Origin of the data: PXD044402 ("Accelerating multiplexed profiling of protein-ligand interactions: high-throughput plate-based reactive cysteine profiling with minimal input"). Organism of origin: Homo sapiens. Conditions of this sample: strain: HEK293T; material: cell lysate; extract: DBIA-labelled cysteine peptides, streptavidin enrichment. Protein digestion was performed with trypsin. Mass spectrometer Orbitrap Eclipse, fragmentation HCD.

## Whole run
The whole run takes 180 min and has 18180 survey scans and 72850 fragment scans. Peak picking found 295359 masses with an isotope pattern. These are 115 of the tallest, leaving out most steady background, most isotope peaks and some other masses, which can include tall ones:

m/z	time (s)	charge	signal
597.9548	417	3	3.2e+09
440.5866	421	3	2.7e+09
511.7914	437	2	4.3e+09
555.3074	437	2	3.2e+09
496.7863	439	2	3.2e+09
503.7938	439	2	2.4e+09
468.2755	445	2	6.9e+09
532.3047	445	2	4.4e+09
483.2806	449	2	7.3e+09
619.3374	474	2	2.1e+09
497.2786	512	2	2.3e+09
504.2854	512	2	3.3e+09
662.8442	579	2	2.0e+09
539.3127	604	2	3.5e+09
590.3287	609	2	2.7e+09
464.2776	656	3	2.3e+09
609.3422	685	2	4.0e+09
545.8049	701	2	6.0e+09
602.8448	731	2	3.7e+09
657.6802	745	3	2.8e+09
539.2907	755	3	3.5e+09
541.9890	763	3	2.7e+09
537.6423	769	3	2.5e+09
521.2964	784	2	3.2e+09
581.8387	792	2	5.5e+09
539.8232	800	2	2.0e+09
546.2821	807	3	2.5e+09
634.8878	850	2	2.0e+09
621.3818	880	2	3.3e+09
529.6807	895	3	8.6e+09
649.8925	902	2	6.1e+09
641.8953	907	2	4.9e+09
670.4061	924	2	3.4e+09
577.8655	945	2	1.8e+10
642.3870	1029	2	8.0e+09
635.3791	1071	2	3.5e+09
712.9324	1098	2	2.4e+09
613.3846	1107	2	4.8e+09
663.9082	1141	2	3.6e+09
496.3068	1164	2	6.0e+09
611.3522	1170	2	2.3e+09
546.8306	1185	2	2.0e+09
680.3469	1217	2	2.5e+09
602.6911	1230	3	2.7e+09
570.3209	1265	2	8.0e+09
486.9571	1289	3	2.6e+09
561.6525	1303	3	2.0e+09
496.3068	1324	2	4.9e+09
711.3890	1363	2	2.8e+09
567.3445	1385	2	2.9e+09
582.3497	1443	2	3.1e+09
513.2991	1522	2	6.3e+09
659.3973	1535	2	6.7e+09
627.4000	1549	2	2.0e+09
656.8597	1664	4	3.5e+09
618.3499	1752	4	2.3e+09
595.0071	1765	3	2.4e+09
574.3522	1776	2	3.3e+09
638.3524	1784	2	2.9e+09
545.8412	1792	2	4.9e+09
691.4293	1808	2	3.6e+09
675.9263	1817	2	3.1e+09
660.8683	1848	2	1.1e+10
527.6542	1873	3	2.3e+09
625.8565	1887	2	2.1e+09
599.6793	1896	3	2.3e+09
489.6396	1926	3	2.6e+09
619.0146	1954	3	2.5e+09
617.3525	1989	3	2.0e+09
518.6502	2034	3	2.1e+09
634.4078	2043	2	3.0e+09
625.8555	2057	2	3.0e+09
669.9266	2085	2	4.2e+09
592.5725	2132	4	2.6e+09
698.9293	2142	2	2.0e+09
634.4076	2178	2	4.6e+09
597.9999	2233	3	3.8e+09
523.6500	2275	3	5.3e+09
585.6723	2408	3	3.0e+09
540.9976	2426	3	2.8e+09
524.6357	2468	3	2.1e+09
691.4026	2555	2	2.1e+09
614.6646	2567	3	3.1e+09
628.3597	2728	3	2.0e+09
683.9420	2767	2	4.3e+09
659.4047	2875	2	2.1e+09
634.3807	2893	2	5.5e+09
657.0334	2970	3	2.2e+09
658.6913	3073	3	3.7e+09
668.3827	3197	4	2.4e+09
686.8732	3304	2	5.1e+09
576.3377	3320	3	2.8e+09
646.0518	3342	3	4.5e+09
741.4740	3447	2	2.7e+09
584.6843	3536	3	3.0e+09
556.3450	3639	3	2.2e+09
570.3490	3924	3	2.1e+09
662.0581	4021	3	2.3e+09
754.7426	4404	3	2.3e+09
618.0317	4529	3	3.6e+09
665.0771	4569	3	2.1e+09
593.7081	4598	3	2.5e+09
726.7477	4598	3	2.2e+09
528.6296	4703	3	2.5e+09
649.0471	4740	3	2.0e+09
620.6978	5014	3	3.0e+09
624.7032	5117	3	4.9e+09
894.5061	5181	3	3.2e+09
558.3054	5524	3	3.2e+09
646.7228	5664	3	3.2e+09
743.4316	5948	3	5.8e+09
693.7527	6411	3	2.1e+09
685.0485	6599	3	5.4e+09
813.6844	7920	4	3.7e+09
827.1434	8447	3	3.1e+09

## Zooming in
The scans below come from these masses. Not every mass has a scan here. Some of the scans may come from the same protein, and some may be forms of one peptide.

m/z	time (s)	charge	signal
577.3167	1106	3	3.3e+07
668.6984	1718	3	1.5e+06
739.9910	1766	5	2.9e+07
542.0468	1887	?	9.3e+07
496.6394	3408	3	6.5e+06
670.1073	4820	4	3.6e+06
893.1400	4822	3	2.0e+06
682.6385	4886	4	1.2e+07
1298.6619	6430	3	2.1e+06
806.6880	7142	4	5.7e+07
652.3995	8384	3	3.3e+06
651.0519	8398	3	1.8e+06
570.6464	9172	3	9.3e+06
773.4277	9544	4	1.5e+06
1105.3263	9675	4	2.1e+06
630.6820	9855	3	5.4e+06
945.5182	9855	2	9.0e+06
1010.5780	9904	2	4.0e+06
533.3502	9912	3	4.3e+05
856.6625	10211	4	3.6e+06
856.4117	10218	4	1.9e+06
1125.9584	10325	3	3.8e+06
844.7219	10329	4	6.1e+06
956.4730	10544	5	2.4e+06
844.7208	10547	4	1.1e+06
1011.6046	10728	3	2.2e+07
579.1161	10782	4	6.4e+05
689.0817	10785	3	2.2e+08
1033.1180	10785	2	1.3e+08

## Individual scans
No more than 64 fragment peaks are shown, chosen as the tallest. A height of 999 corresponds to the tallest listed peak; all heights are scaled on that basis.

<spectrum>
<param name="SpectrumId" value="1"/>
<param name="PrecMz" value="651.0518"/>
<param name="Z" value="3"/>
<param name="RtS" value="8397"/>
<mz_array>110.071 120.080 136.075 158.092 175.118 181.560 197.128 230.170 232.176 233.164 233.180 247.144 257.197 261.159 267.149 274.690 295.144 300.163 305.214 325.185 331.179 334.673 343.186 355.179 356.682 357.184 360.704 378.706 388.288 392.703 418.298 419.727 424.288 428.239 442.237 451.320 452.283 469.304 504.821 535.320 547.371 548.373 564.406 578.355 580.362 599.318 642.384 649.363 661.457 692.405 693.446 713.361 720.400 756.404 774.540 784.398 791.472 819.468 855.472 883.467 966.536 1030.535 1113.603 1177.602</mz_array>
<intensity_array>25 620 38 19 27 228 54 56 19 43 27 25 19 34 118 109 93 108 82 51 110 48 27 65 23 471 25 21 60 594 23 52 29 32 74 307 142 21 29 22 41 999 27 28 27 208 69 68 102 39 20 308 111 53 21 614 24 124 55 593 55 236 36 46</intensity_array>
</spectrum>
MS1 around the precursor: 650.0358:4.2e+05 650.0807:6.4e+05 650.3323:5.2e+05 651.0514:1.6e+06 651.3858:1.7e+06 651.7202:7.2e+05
Sequence: (+304.21)-FM(+15.99)NAVFFLLPK(+304.21)
Est. probability: 99%
Source protein: DNA-dependent protein kinase catalytic subunit (PRKDC, P78527)
Explained peaks: y2 = 548.373 | immonium F = 120.080 | b4 = 784.398 | b5 = 883.467 | b3 = 713.361 | y1 = 451.320 | b6 = 1030.535 | b2 = 599.318 | b1 = 452.283 | b5-CH4SO = 819.468 | internal-FF-CO = 267.149 | b4-CH4SO = 720.400 | y2++ = 274.690 | y3 = 661.457 | internal-FF = 295.144 | tag ion = 305.214 | b3-CH4SO = 649.363 | a5 = 855.472 | b6-CH4SO = 966.536 | a4 = 756.404 | b7 = 1177.602 | internal-FL-CO = 233.164 | b7-CH4SO = 1113.603 | internal-FL = 261.159 | a1 = 424.288 | internal-VF = 247.144 | b2-CH4SO = 535.320 | y4 = 774.540

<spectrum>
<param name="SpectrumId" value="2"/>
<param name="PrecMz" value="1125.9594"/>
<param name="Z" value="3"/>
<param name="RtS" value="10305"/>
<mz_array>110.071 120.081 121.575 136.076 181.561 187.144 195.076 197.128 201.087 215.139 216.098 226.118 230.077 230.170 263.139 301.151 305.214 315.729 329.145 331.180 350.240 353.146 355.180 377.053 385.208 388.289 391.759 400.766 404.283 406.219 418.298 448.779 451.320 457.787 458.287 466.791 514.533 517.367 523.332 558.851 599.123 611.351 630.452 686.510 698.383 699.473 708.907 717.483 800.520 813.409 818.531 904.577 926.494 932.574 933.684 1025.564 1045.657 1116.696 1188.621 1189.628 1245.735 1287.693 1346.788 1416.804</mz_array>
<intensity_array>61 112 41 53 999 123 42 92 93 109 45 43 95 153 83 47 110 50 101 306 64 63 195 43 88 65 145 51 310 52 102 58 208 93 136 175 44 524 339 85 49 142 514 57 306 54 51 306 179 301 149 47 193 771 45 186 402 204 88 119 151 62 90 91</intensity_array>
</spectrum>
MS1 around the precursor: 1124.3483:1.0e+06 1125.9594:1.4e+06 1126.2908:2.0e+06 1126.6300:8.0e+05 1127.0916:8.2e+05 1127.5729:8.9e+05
Sequence: (+304.21)-VILSTNIAETSITINDVVYVIDSC(+57.02)K(+304.21)
Est. probability: 99%
Source protein: ATP-dependent RNA helicase A (DHX9, Q08211)
Explained peaks: b6 = 932.574 | b2 = 517.367 | b3 = 630.452 | b7 = 1045.657 | b1 = 404.283 | y3 = 698.383 | b4 = 717.483 | y4 = 813.409 | y1 = 451.320 | b8 = 1116.696 | y5 = 926.494 | y6 = 1025.564 | b5-H2O = 800.520 | b9 = 1245.735 | b5 = 818.531 | y2 = 611.351 | internal-IT-CO = 187.144 | y7 isotope = 1189.628 | tag ion = 305.214 | internal-IT = 215.139 | internal-NDV = 329.145 | internal-ND = 230.077 | internal-AE = 201.087 | internal-IT-H2O = 197.128 | b10 = 1346.788 | y7 = 1188.621 | internal-VY = 263.139 | y8 = 1287.693 | b4-H2O = 699.473 | immonium Y = 136.076 | a6 = 904.577 | internal-TN = 216.098

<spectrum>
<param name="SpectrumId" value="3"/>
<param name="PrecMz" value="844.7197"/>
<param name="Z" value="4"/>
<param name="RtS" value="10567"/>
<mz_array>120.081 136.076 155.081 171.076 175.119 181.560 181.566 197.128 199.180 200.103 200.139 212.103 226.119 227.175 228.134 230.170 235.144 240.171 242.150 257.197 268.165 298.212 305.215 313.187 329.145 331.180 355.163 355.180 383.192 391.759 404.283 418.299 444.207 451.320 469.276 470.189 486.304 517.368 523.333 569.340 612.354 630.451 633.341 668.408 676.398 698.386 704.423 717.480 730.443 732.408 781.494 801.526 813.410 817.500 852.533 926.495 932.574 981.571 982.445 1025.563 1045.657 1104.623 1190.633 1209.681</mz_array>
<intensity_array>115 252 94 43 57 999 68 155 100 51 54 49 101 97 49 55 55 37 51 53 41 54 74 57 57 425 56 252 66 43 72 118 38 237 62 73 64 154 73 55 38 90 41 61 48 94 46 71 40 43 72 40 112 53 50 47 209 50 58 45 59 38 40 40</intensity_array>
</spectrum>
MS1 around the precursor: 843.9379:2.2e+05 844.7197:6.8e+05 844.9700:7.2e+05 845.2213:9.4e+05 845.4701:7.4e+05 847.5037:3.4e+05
Same neutral mass as scan 2, at another charge, but 4 min later. Recurring here: that scan's b4, b6, b7, y1, y3, y4, y5 and y6.
Sequence: (+304.21)-VILSTNIAETSITINDVVYVIDSC(+57.02)K(+304.21)
Est. probability: 90%
Source protein: ATP-dependent RNA helicase A (DHX9, Q08211)
Explained peaks: immonium Y = 136.076 | y1 = 451.320 | b6 = 932.574 | b2 = 517.368 | y4 = 813.410 | y3 = 698.386 | b3 = 630.451 | tag ion = 305.215 | b1 = 404.283 | b4 = 717.480 | b7 = 1045.657 | internal-NDV = 329.145 | y5 = 926.495 | y6 = 1025.563 | internal-TIND = 444.207

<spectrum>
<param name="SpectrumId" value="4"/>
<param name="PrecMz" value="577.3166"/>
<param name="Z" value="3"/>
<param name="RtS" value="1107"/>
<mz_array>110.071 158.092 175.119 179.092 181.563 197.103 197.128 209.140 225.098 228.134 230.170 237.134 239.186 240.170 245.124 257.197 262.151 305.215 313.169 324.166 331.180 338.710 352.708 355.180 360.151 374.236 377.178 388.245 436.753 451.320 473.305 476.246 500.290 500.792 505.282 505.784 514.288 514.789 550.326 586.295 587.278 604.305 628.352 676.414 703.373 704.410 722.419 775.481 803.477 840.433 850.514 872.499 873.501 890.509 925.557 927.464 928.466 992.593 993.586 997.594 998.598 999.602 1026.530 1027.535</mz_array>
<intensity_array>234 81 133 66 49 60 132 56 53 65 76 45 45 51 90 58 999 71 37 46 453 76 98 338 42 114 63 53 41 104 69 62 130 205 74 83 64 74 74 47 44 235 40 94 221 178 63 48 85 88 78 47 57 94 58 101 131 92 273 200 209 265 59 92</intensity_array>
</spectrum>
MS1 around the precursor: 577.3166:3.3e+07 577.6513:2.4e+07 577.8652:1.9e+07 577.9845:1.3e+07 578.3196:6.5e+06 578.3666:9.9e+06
Sequence: no peptide assigned

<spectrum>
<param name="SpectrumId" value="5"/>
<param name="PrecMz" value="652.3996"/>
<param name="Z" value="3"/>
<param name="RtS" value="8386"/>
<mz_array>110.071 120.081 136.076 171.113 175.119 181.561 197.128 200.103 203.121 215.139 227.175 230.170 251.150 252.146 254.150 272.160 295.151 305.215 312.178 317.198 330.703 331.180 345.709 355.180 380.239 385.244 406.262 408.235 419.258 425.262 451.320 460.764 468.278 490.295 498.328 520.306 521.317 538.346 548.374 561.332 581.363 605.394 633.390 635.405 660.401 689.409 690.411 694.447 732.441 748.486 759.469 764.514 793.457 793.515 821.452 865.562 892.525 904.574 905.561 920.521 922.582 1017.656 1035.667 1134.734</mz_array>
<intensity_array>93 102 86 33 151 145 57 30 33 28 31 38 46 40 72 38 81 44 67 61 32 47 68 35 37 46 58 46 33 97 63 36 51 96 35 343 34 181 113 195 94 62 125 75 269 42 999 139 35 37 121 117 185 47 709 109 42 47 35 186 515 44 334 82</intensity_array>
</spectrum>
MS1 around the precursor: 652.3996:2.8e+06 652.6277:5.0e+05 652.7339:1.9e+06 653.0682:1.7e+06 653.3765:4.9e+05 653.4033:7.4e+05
Sequence: (+304.21)-TNLGMVLGTLILLHR
Est. probability: 99%
Source protein: Paladin (PALD1, Q9ULE6)
Explained peaks: b4 = 690.411 | b5 = 821.452 | y8 = 922.582 | b2 = 520.306 | y9 = 1035.667 | b6 = 920.521 | a5 = 793.457 | y4 = 538.346 | y1 = 175.119 | b3 = 633.390 | y6 = 764.514 | y7 = 865.562 | y3 = 425.262 | immonium H = 110.071 | y10 = 1134.734 | y2-NH3 = 295.151 | internal-LGT-H2O = 254.150 | y2 = 312.178 | a3 = 605.394 | b1 = 406.262 | internal-TL-H2O = 197.128 | y8-H2O = 904.574 | internal-LGTL = 385.244 | y3-NH3 = 408.235 | internal-LH = 251.150 | tag ion = 305.215 | y9-H2O = 1017.656 | a6 = 892.525 | internal-LGT = 272.160 | y8-NH3 = 905.561 | y4-NH3 = 521.317 | internal-LG = 171.113 | internal-LI = 227.175 | internal-TL = 215.139

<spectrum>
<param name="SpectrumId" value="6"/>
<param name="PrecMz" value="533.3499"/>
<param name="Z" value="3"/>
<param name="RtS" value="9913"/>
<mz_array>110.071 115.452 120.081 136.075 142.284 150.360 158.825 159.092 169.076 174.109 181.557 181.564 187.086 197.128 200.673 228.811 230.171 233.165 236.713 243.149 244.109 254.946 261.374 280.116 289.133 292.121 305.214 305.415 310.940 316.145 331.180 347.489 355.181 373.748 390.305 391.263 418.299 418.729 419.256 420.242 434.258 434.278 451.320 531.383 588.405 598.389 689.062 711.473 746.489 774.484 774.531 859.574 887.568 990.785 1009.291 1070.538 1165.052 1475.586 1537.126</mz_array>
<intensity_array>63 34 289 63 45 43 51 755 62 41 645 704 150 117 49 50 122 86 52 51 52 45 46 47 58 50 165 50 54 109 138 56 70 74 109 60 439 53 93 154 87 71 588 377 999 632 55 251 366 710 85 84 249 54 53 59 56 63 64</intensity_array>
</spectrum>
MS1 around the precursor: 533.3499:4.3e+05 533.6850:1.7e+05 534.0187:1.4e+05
Sequence: (+304.21)-LLGWLLFK(+304.21)
Est. probability: 99%
Source protein: Polyprenol dehydrogenase (DHRSX, Q8N5I4)
Explained peaks: b3 = 588.405 | immonium W = 159.092 | b4 = 774.484 | y2 = 598.389 | y1 = 451.320 | b1 = 418.299 | b2 = 531.383 | a4 = 746.489 | immonium F = 120.081 | y3 = 711.473 | b5 = 887.568 | tag ion = 305.214 | a1 = 390.305 | a5 = 859.574 | internal-GW = 244.109

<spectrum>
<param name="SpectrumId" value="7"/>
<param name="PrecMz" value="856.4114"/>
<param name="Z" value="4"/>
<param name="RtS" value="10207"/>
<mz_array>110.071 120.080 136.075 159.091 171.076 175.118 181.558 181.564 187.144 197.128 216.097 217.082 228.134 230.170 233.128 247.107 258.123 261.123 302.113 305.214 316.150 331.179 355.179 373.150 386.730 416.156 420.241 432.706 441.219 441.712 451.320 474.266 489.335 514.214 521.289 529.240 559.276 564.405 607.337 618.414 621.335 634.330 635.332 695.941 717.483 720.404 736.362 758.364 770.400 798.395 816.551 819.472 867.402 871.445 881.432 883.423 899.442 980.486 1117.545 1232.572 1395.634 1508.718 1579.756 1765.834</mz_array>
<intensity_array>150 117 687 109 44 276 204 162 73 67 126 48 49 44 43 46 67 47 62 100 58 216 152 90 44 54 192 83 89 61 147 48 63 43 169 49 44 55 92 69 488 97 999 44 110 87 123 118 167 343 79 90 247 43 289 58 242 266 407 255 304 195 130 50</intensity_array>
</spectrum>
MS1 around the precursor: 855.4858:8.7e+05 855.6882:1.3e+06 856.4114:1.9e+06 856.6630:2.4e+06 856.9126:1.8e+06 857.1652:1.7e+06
Sequence: (+304.21)-DTNYTLNTDSLDWALYDHLMDFLADR
Est. probability: 99%
Source protein: Complement component 1 Q subcomponent-binding protein, mitochondrial (C1QBP, Q07021)
Explained peaks: b3 = 635.332 | immonium Y = 136.075 | y5 = 621.335 | y9 = 1117.545 | b4 = 798.395 | y11 = 1395.634 | b5-H2O = 881.432 | y1 = 175.118 | y8 = 980.486 | y10 = 1232.572 | y7 = 867.402 | b5 = 899.442 | y12 = 1508.718 | b1 = 420.241 | b2 = 521.289 | a4 = 770.400 | immonium H = 110.071 | y13 = 1579.756 | internal-TN = 216.097 | y6 = 736.362 | immonium F = 120.080 | immonium W = 159.091 | tag ion = 305.214 | a3 = 607.337 | internal-DWA = 373.150 | internal-WA = 258.123 | internal-DW = 302.113 | y14++ = 883.423 | internal-DSL = 316.150 | internal-YDH = 416.156 | y14 = 1765.834 | internal-LYDH = 529.240 | internal-LN = 228.134 | internal-TD = 217.082 | y4 = 474.266 | y9++ = 559.276 | a5 = 871.445

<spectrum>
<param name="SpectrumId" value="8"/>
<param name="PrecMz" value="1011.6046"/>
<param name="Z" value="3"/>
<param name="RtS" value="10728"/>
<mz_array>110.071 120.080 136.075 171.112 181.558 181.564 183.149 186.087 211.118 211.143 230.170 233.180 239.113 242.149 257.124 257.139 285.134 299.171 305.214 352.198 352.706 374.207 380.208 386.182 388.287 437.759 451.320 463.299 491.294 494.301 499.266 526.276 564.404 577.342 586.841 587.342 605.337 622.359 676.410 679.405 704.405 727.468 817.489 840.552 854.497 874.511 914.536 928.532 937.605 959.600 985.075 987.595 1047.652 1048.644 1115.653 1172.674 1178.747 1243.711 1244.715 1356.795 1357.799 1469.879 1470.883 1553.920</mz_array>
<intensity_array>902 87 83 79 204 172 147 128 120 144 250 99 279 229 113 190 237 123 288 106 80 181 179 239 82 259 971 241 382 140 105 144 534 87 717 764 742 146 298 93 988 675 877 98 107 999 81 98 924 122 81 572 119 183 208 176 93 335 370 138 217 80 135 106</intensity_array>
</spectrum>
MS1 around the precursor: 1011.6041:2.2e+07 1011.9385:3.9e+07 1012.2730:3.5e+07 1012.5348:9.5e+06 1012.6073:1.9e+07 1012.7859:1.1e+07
Sequence: (+304.21)-WNVLGLQGALLTHFLQPIYLK(+304.21)
Est. probability: 99%
Source protein: Double-stranded RNA-specific adenosine deaminase (ADAR, P55265)
Explained peaks: b5 = 874.511 | b3 = 704.405 | y1 = 451.320 | y5 = 937.605 | immonium H = 110.071 | b4 = 817.489 | b2 = 605.337 | y3 = 727.468 | b6 = 987.595 | y2 = 564.404 | b1 = 491.294 | b9 isotope = 1244.715 | b9 = 1243.711 | a3 = 676.410 | tag ion = 305.214 | internal-TH = 239.113 | a1 = 463.299 | internal-THF = 386.182 | internal-HF = 285.134 | internal-LQ = 242.149 | b10 isotope = 1357.799 | b7 = 1115.653 | internal-HF-CO = 257.139 | y6-NH3 = 1048.644 | internal-PIY = 374.207 | b8 = 1172.674 | internal-PI-CO = 183.149 | internal-HFLQ = 526.276 | internal-PI = 211.143 | b10 = 1356.795 | b11 isotope = 1470.883 | internal-QG = 186.087 | internal-GLQ = 299.171 | a6 = 959.600 | internal-TH-CO = 211.118 | internal-QGA = 257.124 | b13++ = 854.497 | internal-LTH = 352.198 | internal-LTHF = 499.266 | y4 = 840.552 | y7 = 1178.747 | immonium F = 120.080 | a2 = 577.342 | immonium Y = 136.075 | b11 = 1469.879 | internal-LG = 171.112

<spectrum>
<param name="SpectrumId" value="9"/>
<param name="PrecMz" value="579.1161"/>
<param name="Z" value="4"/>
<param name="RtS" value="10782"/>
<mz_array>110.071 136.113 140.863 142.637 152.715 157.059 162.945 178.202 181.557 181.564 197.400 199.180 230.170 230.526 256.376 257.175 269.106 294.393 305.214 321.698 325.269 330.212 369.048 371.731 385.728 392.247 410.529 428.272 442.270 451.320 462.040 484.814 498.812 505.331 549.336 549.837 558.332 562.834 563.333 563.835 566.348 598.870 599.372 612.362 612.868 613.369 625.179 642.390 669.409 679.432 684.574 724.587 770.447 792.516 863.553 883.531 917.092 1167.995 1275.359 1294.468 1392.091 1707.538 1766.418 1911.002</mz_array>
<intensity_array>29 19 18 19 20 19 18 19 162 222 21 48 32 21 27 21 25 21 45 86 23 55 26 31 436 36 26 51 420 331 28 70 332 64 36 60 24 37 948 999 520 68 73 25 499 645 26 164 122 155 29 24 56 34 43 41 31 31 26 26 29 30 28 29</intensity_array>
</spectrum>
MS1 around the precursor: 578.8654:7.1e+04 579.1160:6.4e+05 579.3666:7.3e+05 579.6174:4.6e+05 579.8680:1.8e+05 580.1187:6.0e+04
Sequence: (+304.21)-SLHQLLEVLLALLDK(+304.21)
Est. probability: 99%
Source protein: Ubiquitin carboxyl-terminal hydrolase 24 (USP24, Q9UPU5)
Explained peaks: b7++ isotope = 563.835 | b7++ = 563.333 | b8++ isotope = 613.369 | y2 = 566.348 | b8++ = 612.868 | b4++ = 385.728 | b5++ = 442.270 | b6++ = 498.812 | y1 = 451.320 | b3 = 642.390 | y3 = 679.432 | b9++ = 669.409 | b3++ = 321.698 | b2 = 505.331 | b4 = 770.447 | tag ion = 305.214 | y5 = 863.553 | b5 = 883.531 | b1 = 392.247 | y4 = 792.516 | immonium H = 110.071

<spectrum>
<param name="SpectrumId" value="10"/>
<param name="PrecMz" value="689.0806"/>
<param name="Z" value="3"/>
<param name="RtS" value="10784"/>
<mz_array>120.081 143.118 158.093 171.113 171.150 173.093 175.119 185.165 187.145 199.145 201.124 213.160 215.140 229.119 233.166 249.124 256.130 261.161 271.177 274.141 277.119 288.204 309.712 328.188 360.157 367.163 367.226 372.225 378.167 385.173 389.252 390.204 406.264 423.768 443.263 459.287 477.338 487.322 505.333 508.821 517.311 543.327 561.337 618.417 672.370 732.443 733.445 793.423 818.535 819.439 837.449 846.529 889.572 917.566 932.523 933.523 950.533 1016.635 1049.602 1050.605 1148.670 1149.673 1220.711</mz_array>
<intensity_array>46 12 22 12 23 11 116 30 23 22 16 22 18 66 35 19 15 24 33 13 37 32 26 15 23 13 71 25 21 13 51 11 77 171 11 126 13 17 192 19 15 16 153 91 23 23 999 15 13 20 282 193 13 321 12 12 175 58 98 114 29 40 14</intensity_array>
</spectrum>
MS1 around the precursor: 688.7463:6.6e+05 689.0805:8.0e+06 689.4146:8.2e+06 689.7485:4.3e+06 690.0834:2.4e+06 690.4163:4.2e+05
Sequence: (+304.21)-TVLDLAVVLFETATLR
Est. probability: 99%
Source protein: Endoplasmin (HSP90B1, P14625)
Explained peaks: b4 = 733.445 | b6 = 917.566 | y7 = 837.449 | b5 = 846.529 | b2 = 505.333 | y8 = 950.533 | y5 = 561.337 | y1 = 175.119 | y9 isotope = 1050.605 | y9 = 1049.602 | b3 = 618.417 | b1 = 406.264 | internal-LD = 229.119 | b7 = 1016.635 | y3 = 389.252 | immonium F = 120.081 | y10 isotope = 1149.673 | internal-FE = 277.119 | internal-LF-CO = 233.166 | y2-NH3 = 271.177 | y2 = 288.204 | internal-VL-CO = 185.165 | y10 = 1148.670 | y3-NH3 = 372.225 | internal-LF = 261.161 | internal-VV-CO = 171.150 | internal-TL-CO = 187.145 | internal-FET-H2O = 360.157 | y6-H2O = 672.370 | internal-VV = 199.145 | internal-VL = 213.160 | y1-NH3 = 158.093 | internal-FET = 378.167 | y7-H2O = 819.439 | internal-FE-CO = 249.124 | internal-TL = 215.140 | b2-H2O = 487.322 | y5-H2O = 543.327 | internal-LD-CO = 201.124 | internal-VLD = 328.188 | internal-TAT-H2O = 256.130 | a6 = 889.572 | a5 = 818.535 | internal-TAT = 274.141 | a2 = 477.338 | internal-AV = 171.113 | y8-H2O isotope = 933.523 | internal-AV-CO = 143.118 | y8-H2O = 932.523 | y4-NH3 = 443.263 | internal-LFE = 390.204 | internal-TA = 173.093

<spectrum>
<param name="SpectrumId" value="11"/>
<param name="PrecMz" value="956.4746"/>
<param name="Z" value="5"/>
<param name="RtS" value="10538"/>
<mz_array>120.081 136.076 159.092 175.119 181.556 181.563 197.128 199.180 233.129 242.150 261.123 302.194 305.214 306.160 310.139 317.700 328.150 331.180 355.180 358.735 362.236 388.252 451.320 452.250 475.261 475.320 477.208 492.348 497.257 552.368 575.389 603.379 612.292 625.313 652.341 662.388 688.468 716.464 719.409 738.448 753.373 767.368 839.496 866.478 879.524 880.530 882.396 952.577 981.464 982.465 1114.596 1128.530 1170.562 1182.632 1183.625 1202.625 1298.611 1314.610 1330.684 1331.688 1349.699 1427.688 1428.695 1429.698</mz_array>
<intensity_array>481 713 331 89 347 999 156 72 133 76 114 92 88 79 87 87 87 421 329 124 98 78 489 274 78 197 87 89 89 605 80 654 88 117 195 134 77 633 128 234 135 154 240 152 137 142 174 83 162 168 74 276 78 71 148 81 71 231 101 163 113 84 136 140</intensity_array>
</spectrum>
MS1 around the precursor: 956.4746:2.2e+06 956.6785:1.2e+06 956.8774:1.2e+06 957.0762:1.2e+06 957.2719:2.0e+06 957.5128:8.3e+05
Sequence: (+304.21)-GLQLYSSEPTEPYLSSQNYGELFSNQIIWFVDDTNVYR picked at isotope +1
Est. probability: 80%
Source protein: Pre-mRNA-processing-splicing factor 8 (PRPF8, Q6P2Q9), if the peptide is right
Explained peaks: immonium Y = 136.076 | b3 = 603.379 | b4 = 716.464 | immonium F = 120.081 | immonium W = 159.092 | y9 = 1128.530 | y10 = 1314.610 | b2 = 475.320 | y5 = 652.341 | y7 = 882.396 | y8 isotope = 982.465 | y8 = 981.464 | y6 = 767.368 | b8 isotope = 1183.625 | b5 isotope = 880.530 | y11 2nd isotope = 1429.698 | b5 = 879.524 | y11 isotope = 1428.695 | b1 = 362.236 | y1 = 175.119 | tag ion = 305.214 | internal-FSNQ = 477.208 | internal-EPT-H2O = 310.139 | internal-EPT = 328.150 | y11 = 1427.688 | a3 = 575.389 | a4 = 688.468 | b8 = 1182.632

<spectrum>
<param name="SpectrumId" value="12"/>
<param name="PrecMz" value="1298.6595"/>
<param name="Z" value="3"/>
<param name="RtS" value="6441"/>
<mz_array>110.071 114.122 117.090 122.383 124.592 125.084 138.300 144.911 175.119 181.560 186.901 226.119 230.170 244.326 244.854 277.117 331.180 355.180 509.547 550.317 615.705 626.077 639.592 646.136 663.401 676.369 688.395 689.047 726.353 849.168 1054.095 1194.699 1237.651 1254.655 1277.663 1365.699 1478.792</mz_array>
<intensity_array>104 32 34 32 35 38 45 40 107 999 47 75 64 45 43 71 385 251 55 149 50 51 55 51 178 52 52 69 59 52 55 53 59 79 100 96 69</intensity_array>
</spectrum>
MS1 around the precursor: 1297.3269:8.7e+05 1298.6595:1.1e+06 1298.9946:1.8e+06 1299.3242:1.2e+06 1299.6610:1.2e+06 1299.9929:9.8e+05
Sequence: unknown

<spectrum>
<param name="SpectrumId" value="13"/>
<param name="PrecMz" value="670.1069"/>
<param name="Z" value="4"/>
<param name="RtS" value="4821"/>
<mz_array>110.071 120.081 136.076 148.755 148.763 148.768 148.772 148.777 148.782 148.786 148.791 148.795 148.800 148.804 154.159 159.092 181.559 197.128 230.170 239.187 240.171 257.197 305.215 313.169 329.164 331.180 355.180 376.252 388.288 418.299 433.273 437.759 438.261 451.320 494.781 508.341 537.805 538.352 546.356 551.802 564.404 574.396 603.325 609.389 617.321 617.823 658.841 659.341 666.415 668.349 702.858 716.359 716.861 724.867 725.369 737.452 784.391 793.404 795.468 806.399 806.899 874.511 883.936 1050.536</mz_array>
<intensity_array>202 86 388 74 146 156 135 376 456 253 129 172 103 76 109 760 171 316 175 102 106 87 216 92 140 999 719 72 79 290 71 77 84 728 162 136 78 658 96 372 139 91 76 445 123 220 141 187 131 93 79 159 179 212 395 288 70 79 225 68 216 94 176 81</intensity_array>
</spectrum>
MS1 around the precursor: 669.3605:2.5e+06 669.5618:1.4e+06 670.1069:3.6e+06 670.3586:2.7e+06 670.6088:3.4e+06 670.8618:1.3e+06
Sequence: (+304.21)-LFTAHNNMTNYATVWASK(+304.21)
Est. probability: 99%
Source protein: ATP-dependent RNA helicase A (DHX9, Q08211)
Explained peaks: immonium W = 159.092 | y1 = 451.320 | y2 = 538.352 | y3 = 609.389 | immonium Y = 136.076 | b7++ = 551.802 | b1 = 418.299 | b4 = 737.452 | y4 = 795.468 | tag ion = 305.215 | b10++ = 724.867 | immonium H = 110.071 | b9-H2O++ isotope = 659.341 | b10-NH3++ isotope = 716.861 | b13-NH3++ = 883.936 | b6++ = 494.781 | b10-NH3++ = 716.359 | b9-H2O++ = 658.841 | b3 = 666.415 | b8++ = 617.321 | b5 = 874.511 | immonium F = 120.081 | b5++ isotope = 438.261 | b5++ = 437.759 | b11++ = 806.399

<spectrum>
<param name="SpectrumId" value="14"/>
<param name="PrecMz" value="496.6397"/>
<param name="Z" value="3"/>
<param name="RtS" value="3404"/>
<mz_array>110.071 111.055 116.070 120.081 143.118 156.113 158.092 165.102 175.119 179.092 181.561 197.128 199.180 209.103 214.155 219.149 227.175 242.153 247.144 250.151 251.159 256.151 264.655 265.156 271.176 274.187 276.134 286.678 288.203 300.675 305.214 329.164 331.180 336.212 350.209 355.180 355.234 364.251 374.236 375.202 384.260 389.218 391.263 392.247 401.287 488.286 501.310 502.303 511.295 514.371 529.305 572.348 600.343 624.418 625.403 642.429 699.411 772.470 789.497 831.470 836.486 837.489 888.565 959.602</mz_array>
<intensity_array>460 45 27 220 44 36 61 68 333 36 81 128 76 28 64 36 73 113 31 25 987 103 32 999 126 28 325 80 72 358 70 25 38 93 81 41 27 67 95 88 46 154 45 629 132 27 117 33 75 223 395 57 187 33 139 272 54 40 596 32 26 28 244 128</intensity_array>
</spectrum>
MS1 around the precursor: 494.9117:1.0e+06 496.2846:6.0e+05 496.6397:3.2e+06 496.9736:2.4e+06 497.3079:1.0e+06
Sequence: (+304.21)-SHAVFQIILR
Est. probability: 99%
Source protein: Kinesin-like protein KIF2A (KIF2A, O00139)
Explained peaks: b2++ = 265.156 | b1 = 392.247 | y6 = 789.497 | immonium H = 110.071 | b2 = 529.305 | b3++ = 300.675 | y1 = 175.119 | internal-FQ = 276.134 | y5 = 642.429 | y7 = 888.565 | y4 = 514.371 | immonium F = 120.081 | b3 = 600.343 | internal-FQI = 389.218 | y5-NH3 = 625.403 | y3 = 401.287 | y8 = 959.602 | y2-NH3 = 271.176 | a2 = 501.310 | b2-H2O++ = 256.151 | internal-VFQ = 375.202 | b4++ = 350.209 | internal-II-CO = 199.180 | b2-H2O = 511.295 | internal-II = 227.175 | y2 = 288.203 | tag ion = 305.214 | a1 = 364.251 | y1-NH3 = 158.092 | a3 = 572.348 | b4 = 699.411 | y3-NH3 = 384.260 | y6-NH3 = 772.470 | internal-VF-CO = 219.149 | internal-FQII = 502.303 | internal-VF = 247.144 | internal-HA = 209.103 | internal-VFQI = 488.286 | internal-QII = 355.234

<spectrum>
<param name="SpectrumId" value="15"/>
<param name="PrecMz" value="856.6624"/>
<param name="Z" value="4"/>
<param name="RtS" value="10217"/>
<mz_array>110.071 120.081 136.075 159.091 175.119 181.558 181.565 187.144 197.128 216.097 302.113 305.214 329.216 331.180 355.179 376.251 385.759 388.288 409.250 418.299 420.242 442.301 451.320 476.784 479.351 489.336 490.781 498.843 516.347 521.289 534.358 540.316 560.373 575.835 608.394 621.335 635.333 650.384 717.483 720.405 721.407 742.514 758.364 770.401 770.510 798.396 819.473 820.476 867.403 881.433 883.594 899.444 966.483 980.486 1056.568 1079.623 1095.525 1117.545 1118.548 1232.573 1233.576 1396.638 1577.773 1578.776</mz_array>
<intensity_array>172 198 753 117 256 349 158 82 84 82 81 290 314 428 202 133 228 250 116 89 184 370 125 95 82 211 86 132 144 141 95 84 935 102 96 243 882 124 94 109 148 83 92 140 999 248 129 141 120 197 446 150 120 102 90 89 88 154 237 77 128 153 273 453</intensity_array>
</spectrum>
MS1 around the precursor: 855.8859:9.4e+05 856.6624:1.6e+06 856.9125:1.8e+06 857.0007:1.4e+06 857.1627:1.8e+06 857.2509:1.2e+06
Sequence: (+304.21)-DTNYTLNTDSLDWALYDHLMDFLADR picked at isotope +1
Est. probability: 85%
Source protein: Complement component 1 Q subcomponent-binding protein, mitochondrial (C1QBP, Q07021)
Explained peaks: b3 = 635.333 | immonium Y = 136.075 | tag ion = 305.214 | y1 = 175.119 | b4 = 798.396 | y5 = 621.335 | y9 isotope = 1118.548 | immonium F = 120.081 | b5-H2O = 881.433 | b1 = 420.242 | immonium H = 110.071 | y9 = 1117.545 | b5 = 899.444 | b2 = 521.289 | a4 = 770.401 | y10 isotope = 1233.576 | y7 = 867.403 | immonium W = 159.091 | y8 = 980.486 | y10 = 1232.573

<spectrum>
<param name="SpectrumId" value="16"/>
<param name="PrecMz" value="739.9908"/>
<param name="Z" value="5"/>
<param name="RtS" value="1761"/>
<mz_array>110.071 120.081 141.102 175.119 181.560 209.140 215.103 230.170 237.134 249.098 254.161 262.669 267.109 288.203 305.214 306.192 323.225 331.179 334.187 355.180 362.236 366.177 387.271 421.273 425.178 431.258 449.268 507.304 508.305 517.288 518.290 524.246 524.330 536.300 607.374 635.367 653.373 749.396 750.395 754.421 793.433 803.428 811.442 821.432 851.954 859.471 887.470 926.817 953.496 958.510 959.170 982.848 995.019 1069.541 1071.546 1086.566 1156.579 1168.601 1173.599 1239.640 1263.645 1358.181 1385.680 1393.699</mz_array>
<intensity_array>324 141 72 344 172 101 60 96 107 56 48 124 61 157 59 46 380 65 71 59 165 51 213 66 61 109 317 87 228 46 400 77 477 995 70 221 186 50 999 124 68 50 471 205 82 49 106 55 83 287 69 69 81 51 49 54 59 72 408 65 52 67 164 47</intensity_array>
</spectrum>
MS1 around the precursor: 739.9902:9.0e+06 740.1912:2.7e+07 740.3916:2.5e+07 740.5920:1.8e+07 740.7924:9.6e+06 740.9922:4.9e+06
Sequence: (+304.21)-TTQVPQFILDDFIQNDRAAEC(+57.02)NIVVTQPR picked at isotope +3
Est. probability: 55%
Source protein: ATP-dependent RNA helicase A (DHX9, Q08211), if the peptide is right
Explained peaks: y1 = 175.119 | b2 isotope = 508.305 | b3 = 635.367 | immonium F = 120.081 | b2 = 507.304 | b17++ = 1168.601 | a3 = 607.374 | b19++ = 1239.640 | tag ion = 305.214 | y9 = 1086.566 | y9-NH3 = 1069.541 | y2-H2O = 254.161

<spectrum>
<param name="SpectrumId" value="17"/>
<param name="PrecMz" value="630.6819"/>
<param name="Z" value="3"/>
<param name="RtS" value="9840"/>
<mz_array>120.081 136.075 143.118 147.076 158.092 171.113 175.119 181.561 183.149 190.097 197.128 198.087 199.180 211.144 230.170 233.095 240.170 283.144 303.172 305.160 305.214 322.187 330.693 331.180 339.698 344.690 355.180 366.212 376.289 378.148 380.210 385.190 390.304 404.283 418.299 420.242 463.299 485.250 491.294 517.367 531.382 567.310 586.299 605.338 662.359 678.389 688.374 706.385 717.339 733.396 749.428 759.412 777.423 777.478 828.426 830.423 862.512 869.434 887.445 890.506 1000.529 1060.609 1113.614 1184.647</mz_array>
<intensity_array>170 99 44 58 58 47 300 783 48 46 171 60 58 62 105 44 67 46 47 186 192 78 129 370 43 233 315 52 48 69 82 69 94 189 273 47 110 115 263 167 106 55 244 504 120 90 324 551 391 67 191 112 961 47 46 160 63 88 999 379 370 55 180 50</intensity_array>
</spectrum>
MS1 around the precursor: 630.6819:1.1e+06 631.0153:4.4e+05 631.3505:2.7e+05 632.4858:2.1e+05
Sequence: (+304.21)-WNTALIGLMTYFR
Est. probability: 99%
Source protein: Pre-mRNA-processing-splicing factor 8 (PRPF8, Q6P2Q9)
Explained peaks: y7 = 887.445 | b4 = 777.423 | b3 = 706.385 | b2 = 605.338 | y5 = 717.339 | b5 = 890.506 | y8 = 1000.529 | b3-H2O = 688.374 | y1 = 175.119 | b1 = 491.294 | y4 = 586.299 | tag ion = 305.214 | a4 = 749.428 | y2-NH3 = 305.160 | y9 = 1113.614 | immonium F = 120.081 | y6 = 830.423 | y3 = 485.250 | b4-H2O = 759.412 | a1 = 463.299 | immonium Y = 136.075 | a3 = 678.389 | y7-H2O = 869.434 | y2 = 322.187 | a5 = 862.512 | y1-NH3 = 158.092 | b7 = 1060.609 | y10 = 1184.647 | internal-IG = 171.113 | internal-MT = 233.095 | internal-IG-CO = 143.118

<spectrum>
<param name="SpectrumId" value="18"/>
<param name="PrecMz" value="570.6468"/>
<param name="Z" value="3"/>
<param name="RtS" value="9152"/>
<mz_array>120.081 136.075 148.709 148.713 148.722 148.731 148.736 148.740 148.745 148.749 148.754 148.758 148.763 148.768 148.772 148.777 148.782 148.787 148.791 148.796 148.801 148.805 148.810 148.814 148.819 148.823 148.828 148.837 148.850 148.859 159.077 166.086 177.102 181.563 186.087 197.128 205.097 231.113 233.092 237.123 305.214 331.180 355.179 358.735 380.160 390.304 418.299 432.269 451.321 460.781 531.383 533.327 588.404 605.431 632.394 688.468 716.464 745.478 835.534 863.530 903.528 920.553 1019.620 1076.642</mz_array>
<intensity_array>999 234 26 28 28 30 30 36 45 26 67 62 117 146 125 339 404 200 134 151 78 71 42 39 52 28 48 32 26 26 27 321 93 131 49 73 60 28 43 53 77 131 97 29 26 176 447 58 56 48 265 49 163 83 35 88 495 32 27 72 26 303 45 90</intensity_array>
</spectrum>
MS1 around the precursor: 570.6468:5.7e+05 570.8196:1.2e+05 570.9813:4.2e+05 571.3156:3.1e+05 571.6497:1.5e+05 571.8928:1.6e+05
Sequence: (+304.21)-IIGQFGVGFYSAF
Est. probability: 50%
Other candidates: (+304.21)-LIGQFGVGFYSAF (confidence 50%)
Source protein: Endoplasmin (HSP90B1, P14625) (or a close relative)
Explained peaks (best match): immonium F = 120.081 | b4 = 716.464 | b1 = 418.299 | y1 = 166.086 | b6 = 920.553 | b2 = 531.383 | immonium Y = 136.075 | a1 = 390.304 | b3 = 588.404 | internal-FG-CO = 177.102 | b8 = 1076.642 | a4 = 688.468 | tag ion = 305.214 | b5 = 863.530 | internal-FG = 205.097 | y2 = 237.123 | internal-GQ = 186.087 | b7 = 1019.620 | a5 = 835.534 | internal-SA = 159.077 | b6-NH3 = 903.528

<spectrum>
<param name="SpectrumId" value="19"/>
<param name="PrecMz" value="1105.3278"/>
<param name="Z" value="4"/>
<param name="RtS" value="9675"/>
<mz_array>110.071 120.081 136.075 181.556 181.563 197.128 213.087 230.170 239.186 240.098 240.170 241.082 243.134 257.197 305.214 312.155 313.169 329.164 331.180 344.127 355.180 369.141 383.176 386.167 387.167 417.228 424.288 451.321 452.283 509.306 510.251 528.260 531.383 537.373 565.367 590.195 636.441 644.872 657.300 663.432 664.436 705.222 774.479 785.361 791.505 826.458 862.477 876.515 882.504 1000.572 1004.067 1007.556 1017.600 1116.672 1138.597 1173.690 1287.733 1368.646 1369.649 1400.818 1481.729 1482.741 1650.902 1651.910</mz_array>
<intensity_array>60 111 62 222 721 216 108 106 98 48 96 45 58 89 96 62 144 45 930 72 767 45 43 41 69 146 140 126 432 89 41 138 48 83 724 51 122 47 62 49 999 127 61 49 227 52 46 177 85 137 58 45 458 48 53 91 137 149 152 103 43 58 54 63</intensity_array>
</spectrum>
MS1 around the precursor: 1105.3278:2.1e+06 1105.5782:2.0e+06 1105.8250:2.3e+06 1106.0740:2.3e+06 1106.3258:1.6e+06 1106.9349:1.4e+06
Sequence: (+304.21)-VEQLFQVM(+15.99)NGILAQDSAC(+57.02)SQRALQLRTYSVVPMTSR picked at isotope +1
Est. probability: 35%
Other candidates: (+304.21)-VEQLFQVMNGILAQDSAC(+57.02)SQRALQLRTYSVVPM(+15.99)TSR picked at isotope +1 (confidence 15%); (+304.21)-VEQLFQVM(+15.99)N(+0.98)GILAQDSAC(+57.02)SQRALQLRTYSVVPMTSR (confidence 10%)
Source protein: DNA-dependent protein kinase catalytic subunit (PRKDC, P78527), if the peptide is right
Explained peaks (best match): immonium F = 120.081 | tag ion = 305.214 | y14 isotope = 1651.910 | immonium Y = 136.075 | b4 = 774.479 | y14 = 1650.902

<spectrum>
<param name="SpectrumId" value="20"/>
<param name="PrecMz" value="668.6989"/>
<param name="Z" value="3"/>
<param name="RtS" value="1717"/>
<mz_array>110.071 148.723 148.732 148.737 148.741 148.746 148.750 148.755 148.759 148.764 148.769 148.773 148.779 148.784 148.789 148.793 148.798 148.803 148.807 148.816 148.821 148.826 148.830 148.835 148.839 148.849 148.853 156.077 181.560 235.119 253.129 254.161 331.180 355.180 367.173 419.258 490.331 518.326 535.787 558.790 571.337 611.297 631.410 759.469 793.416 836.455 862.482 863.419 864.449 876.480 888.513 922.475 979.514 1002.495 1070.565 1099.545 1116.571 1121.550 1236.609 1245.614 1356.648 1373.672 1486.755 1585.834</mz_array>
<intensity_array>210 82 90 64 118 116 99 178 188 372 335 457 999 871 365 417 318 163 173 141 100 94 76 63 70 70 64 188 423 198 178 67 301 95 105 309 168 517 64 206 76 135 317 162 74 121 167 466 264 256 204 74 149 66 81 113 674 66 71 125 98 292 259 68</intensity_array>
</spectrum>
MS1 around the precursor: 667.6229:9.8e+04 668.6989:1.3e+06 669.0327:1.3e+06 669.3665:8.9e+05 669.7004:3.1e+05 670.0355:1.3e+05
Sequence: no confident match

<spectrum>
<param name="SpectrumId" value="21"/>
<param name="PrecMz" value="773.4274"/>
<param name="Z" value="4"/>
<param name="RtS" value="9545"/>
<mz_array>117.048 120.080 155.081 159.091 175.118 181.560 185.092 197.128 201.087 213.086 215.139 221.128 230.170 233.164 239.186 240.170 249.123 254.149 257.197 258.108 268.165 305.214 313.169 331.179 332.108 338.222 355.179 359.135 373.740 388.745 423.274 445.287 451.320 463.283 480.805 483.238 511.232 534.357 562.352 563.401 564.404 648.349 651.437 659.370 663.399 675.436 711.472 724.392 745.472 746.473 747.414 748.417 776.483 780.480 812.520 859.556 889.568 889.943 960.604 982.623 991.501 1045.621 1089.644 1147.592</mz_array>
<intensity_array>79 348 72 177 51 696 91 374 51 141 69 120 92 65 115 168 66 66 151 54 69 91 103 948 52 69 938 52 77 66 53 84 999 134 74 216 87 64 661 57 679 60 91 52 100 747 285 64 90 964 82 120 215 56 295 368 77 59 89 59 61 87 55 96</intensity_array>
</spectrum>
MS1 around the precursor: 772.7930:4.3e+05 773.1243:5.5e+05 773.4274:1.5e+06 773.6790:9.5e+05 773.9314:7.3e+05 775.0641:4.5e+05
Sequence: (+304.21)-GTVLALTENNFDDTIAEGITFIK(+304.21)
Est. probability: 99%
Source protein: Thioredoxin domain-containing protein 5 (TXNDC5, Q8NBS9)
Explained peaks: y1 = 451.320 | b5 = 746.473 | b4 = 675.436 | y2 = 564.404 | b3 = 562.352 | internal-LT-H2O = 197.128 | b6 = 859.556 | immonium F = 120.080 | y4 = 812.520 | y3 = 711.472 | b2 = 463.283 | internal-TF-CO = 221.128 | tag ion = 305.214 | b7 = 960.604 | internal-LT = 215.139 | internal-TF = 249.123 | a3 = 534.357 | y6 = 982.623 | b8 = 1089.644 | internal-AEG = 258.108 | internal-DDT = 332.108 | internal-AE = 201.087

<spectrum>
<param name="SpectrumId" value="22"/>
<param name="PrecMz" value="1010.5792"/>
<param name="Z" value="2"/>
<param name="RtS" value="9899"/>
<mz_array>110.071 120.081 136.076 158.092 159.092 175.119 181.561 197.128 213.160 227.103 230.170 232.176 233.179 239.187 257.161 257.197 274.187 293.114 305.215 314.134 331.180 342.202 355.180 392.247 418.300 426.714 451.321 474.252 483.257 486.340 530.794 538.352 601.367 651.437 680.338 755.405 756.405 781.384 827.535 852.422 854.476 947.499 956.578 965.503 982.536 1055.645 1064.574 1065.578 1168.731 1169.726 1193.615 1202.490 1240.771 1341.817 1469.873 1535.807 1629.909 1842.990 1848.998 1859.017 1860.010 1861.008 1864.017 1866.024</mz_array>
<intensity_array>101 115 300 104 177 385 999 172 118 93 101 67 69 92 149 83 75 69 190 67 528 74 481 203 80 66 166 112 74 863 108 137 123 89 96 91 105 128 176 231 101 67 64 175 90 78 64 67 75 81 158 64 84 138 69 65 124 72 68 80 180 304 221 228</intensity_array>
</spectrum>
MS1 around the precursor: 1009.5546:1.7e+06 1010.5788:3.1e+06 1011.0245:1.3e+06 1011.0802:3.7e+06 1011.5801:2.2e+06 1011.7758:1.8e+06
Sequence: (+304.21)-SC(+57.02)QTALVEILDVIVR
Est. probability: 99%
Source protein: Isoleucine--tRNA ligase, mitochondrial (IARS2, Q9NSE4)
Explained peaks: y4 = 486.340 | y1 = 175.119 | b5 = 852.422 | b1 = 392.247 | tag ion = 305.215 | y7 = 827.535 | b6 = 965.503 | b8 = 1193.615 | y2-NH3 = 257.161 | b4 = 781.384 | y5 = 601.367 | y1-NH3 = 158.092 | b3 = 680.338 | y10 isotope = 1169.726 | y9 = 1055.645 | y2 = 274.187 | y10 = 1168.731 | internal-LVE = 342.202 | b7 isotope = 1065.578 | b6-H2O = 947.499 | y8 = 956.578 | b7 = 1064.574

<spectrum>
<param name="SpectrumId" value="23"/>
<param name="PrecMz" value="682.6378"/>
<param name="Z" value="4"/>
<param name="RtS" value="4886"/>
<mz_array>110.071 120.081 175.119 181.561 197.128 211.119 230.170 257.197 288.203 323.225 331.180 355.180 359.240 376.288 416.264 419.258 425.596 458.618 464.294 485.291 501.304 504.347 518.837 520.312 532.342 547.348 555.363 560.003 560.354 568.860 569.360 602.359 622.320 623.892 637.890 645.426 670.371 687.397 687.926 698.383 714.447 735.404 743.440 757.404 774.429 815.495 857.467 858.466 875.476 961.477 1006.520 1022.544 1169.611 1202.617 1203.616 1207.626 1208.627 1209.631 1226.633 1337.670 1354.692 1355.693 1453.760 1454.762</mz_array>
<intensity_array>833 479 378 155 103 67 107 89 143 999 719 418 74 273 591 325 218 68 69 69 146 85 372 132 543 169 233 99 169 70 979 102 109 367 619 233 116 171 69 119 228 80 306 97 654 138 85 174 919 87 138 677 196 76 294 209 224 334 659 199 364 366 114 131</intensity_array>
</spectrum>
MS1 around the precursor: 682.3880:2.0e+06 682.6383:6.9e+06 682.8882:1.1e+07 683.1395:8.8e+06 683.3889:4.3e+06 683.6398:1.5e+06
Sequence: no reliable match

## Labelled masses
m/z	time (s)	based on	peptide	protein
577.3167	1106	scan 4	unlabelled	-
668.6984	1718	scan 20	unlabelled	-
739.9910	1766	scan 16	(+304.21)-TTQVPQFILDDFIQNDRAAEC(+57.02)NIVVTQPR picked at isotope +3 (uncertain)	DHX9, if the peptide is right
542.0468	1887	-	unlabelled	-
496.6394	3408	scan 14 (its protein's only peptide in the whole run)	(+304.21)-SHAVFQIILR	KIF2A (rests on one peptide)
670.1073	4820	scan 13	(+304.21)-LFTAHNNMTNYATVWASK(+304.21)	DHX9
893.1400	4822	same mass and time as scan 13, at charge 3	(+304.21)-LFTAHNNMTNYATVWASK(+304.21)	DHX9
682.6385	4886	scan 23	unlabelled	-
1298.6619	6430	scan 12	unlabelled	-
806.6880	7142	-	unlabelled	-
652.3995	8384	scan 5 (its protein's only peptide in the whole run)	(+304.21)-TNLGMVLGTLILLHR	PALD1 (rests on one peptide)
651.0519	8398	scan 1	(+304.21)-FM(+15.99)NAVFFLLPK(+304.21)	PRKDC
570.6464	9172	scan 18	(+304.21)-IIGQFGVGFYSAF (I or L uncertain)	HSP90B1 (or a close relative)
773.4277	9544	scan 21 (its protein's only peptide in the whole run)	(+304.21)-GTVLALTENNFDDTIAEGITFIK(+304.21)	TXNDC5 (rests on one peptide)
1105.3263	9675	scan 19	(+304.21)-VEQLFQVM(+15.99)NGILAQDSAC(+57.02)SQRALQLRTYSVVPMTSR picked at isotope +1 (only a guess)	PRKDC, if the peptide is right
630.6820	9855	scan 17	(+304.21)-WNTALIGLMTYFR	PRPF8
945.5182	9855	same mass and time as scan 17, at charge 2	(+304.21)-WNTALIGLMTYFR	PRPF8
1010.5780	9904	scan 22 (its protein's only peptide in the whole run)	(+304.21)-SC(+57.02)QTALVEILDVIVR	IARS2 (rests on one peptide)
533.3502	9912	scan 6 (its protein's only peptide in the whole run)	(+304.21)-LLGWLLFK(+304.21)	DHRSX (rests on one peptide)
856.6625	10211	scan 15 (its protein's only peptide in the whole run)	(+304.21)-DTNYTLNTDSLDWALYDHLMDFLADR picked at isotope +1	C1QBP (rests on one peptide)
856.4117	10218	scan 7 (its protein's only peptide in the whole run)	(+304.21)-DTNYTLNTDSLDWALYDHLMDFLADR	C1QBP (rests on one peptide)
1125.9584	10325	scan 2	(+304.21)-VILSTNIAETSITINDVVYVIDSC(+57.02)K(+304.21)	DHX9
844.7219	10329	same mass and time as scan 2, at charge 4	(+304.21)-VILSTNIAETSITINDVVYVIDSC(+57.02)K(+304.21)	DHX9
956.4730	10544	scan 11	(+304.21)-GLQLYSSEPTEPYLSSQNYGELFSNQIIWFVDDTNVYR picked at isotope +1 (uncertain)	PRPF8, if the peptide is right
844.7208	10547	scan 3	(+304.21)-VILSTNIAETSITINDVVYVIDSC(+57.02)K(+304.21)	DHX9
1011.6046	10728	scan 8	(+304.21)-WNVLGLQGALLTHFLQPIYLK(+304.21)	ADAR
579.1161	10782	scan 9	(+304.21)-SLHQLLEVLLALLDK(+304.21)	USP24
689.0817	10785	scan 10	(+304.21)-TVLDLAVVLFETATLR	HSP90B1
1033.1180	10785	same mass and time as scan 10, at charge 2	(+304.21)-TVLDLAVVLFETATLR	HSP90B1

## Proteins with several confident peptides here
- Scans 2, 3 and 13: 2 peptides of ATP-dependent RNA helicase A (DHX9, Q08211). These scans cover residues 709-733 and 738-755 of its 1270 residues. Scan 16 may belong here too.
- Scans 10 and 18: 2 peptides of Endoplasmin (HSP90B1, P14625). These scans cover residues 191-203 and 709-724 of its 803 residues. 1 of the peptides could also come from a close relative.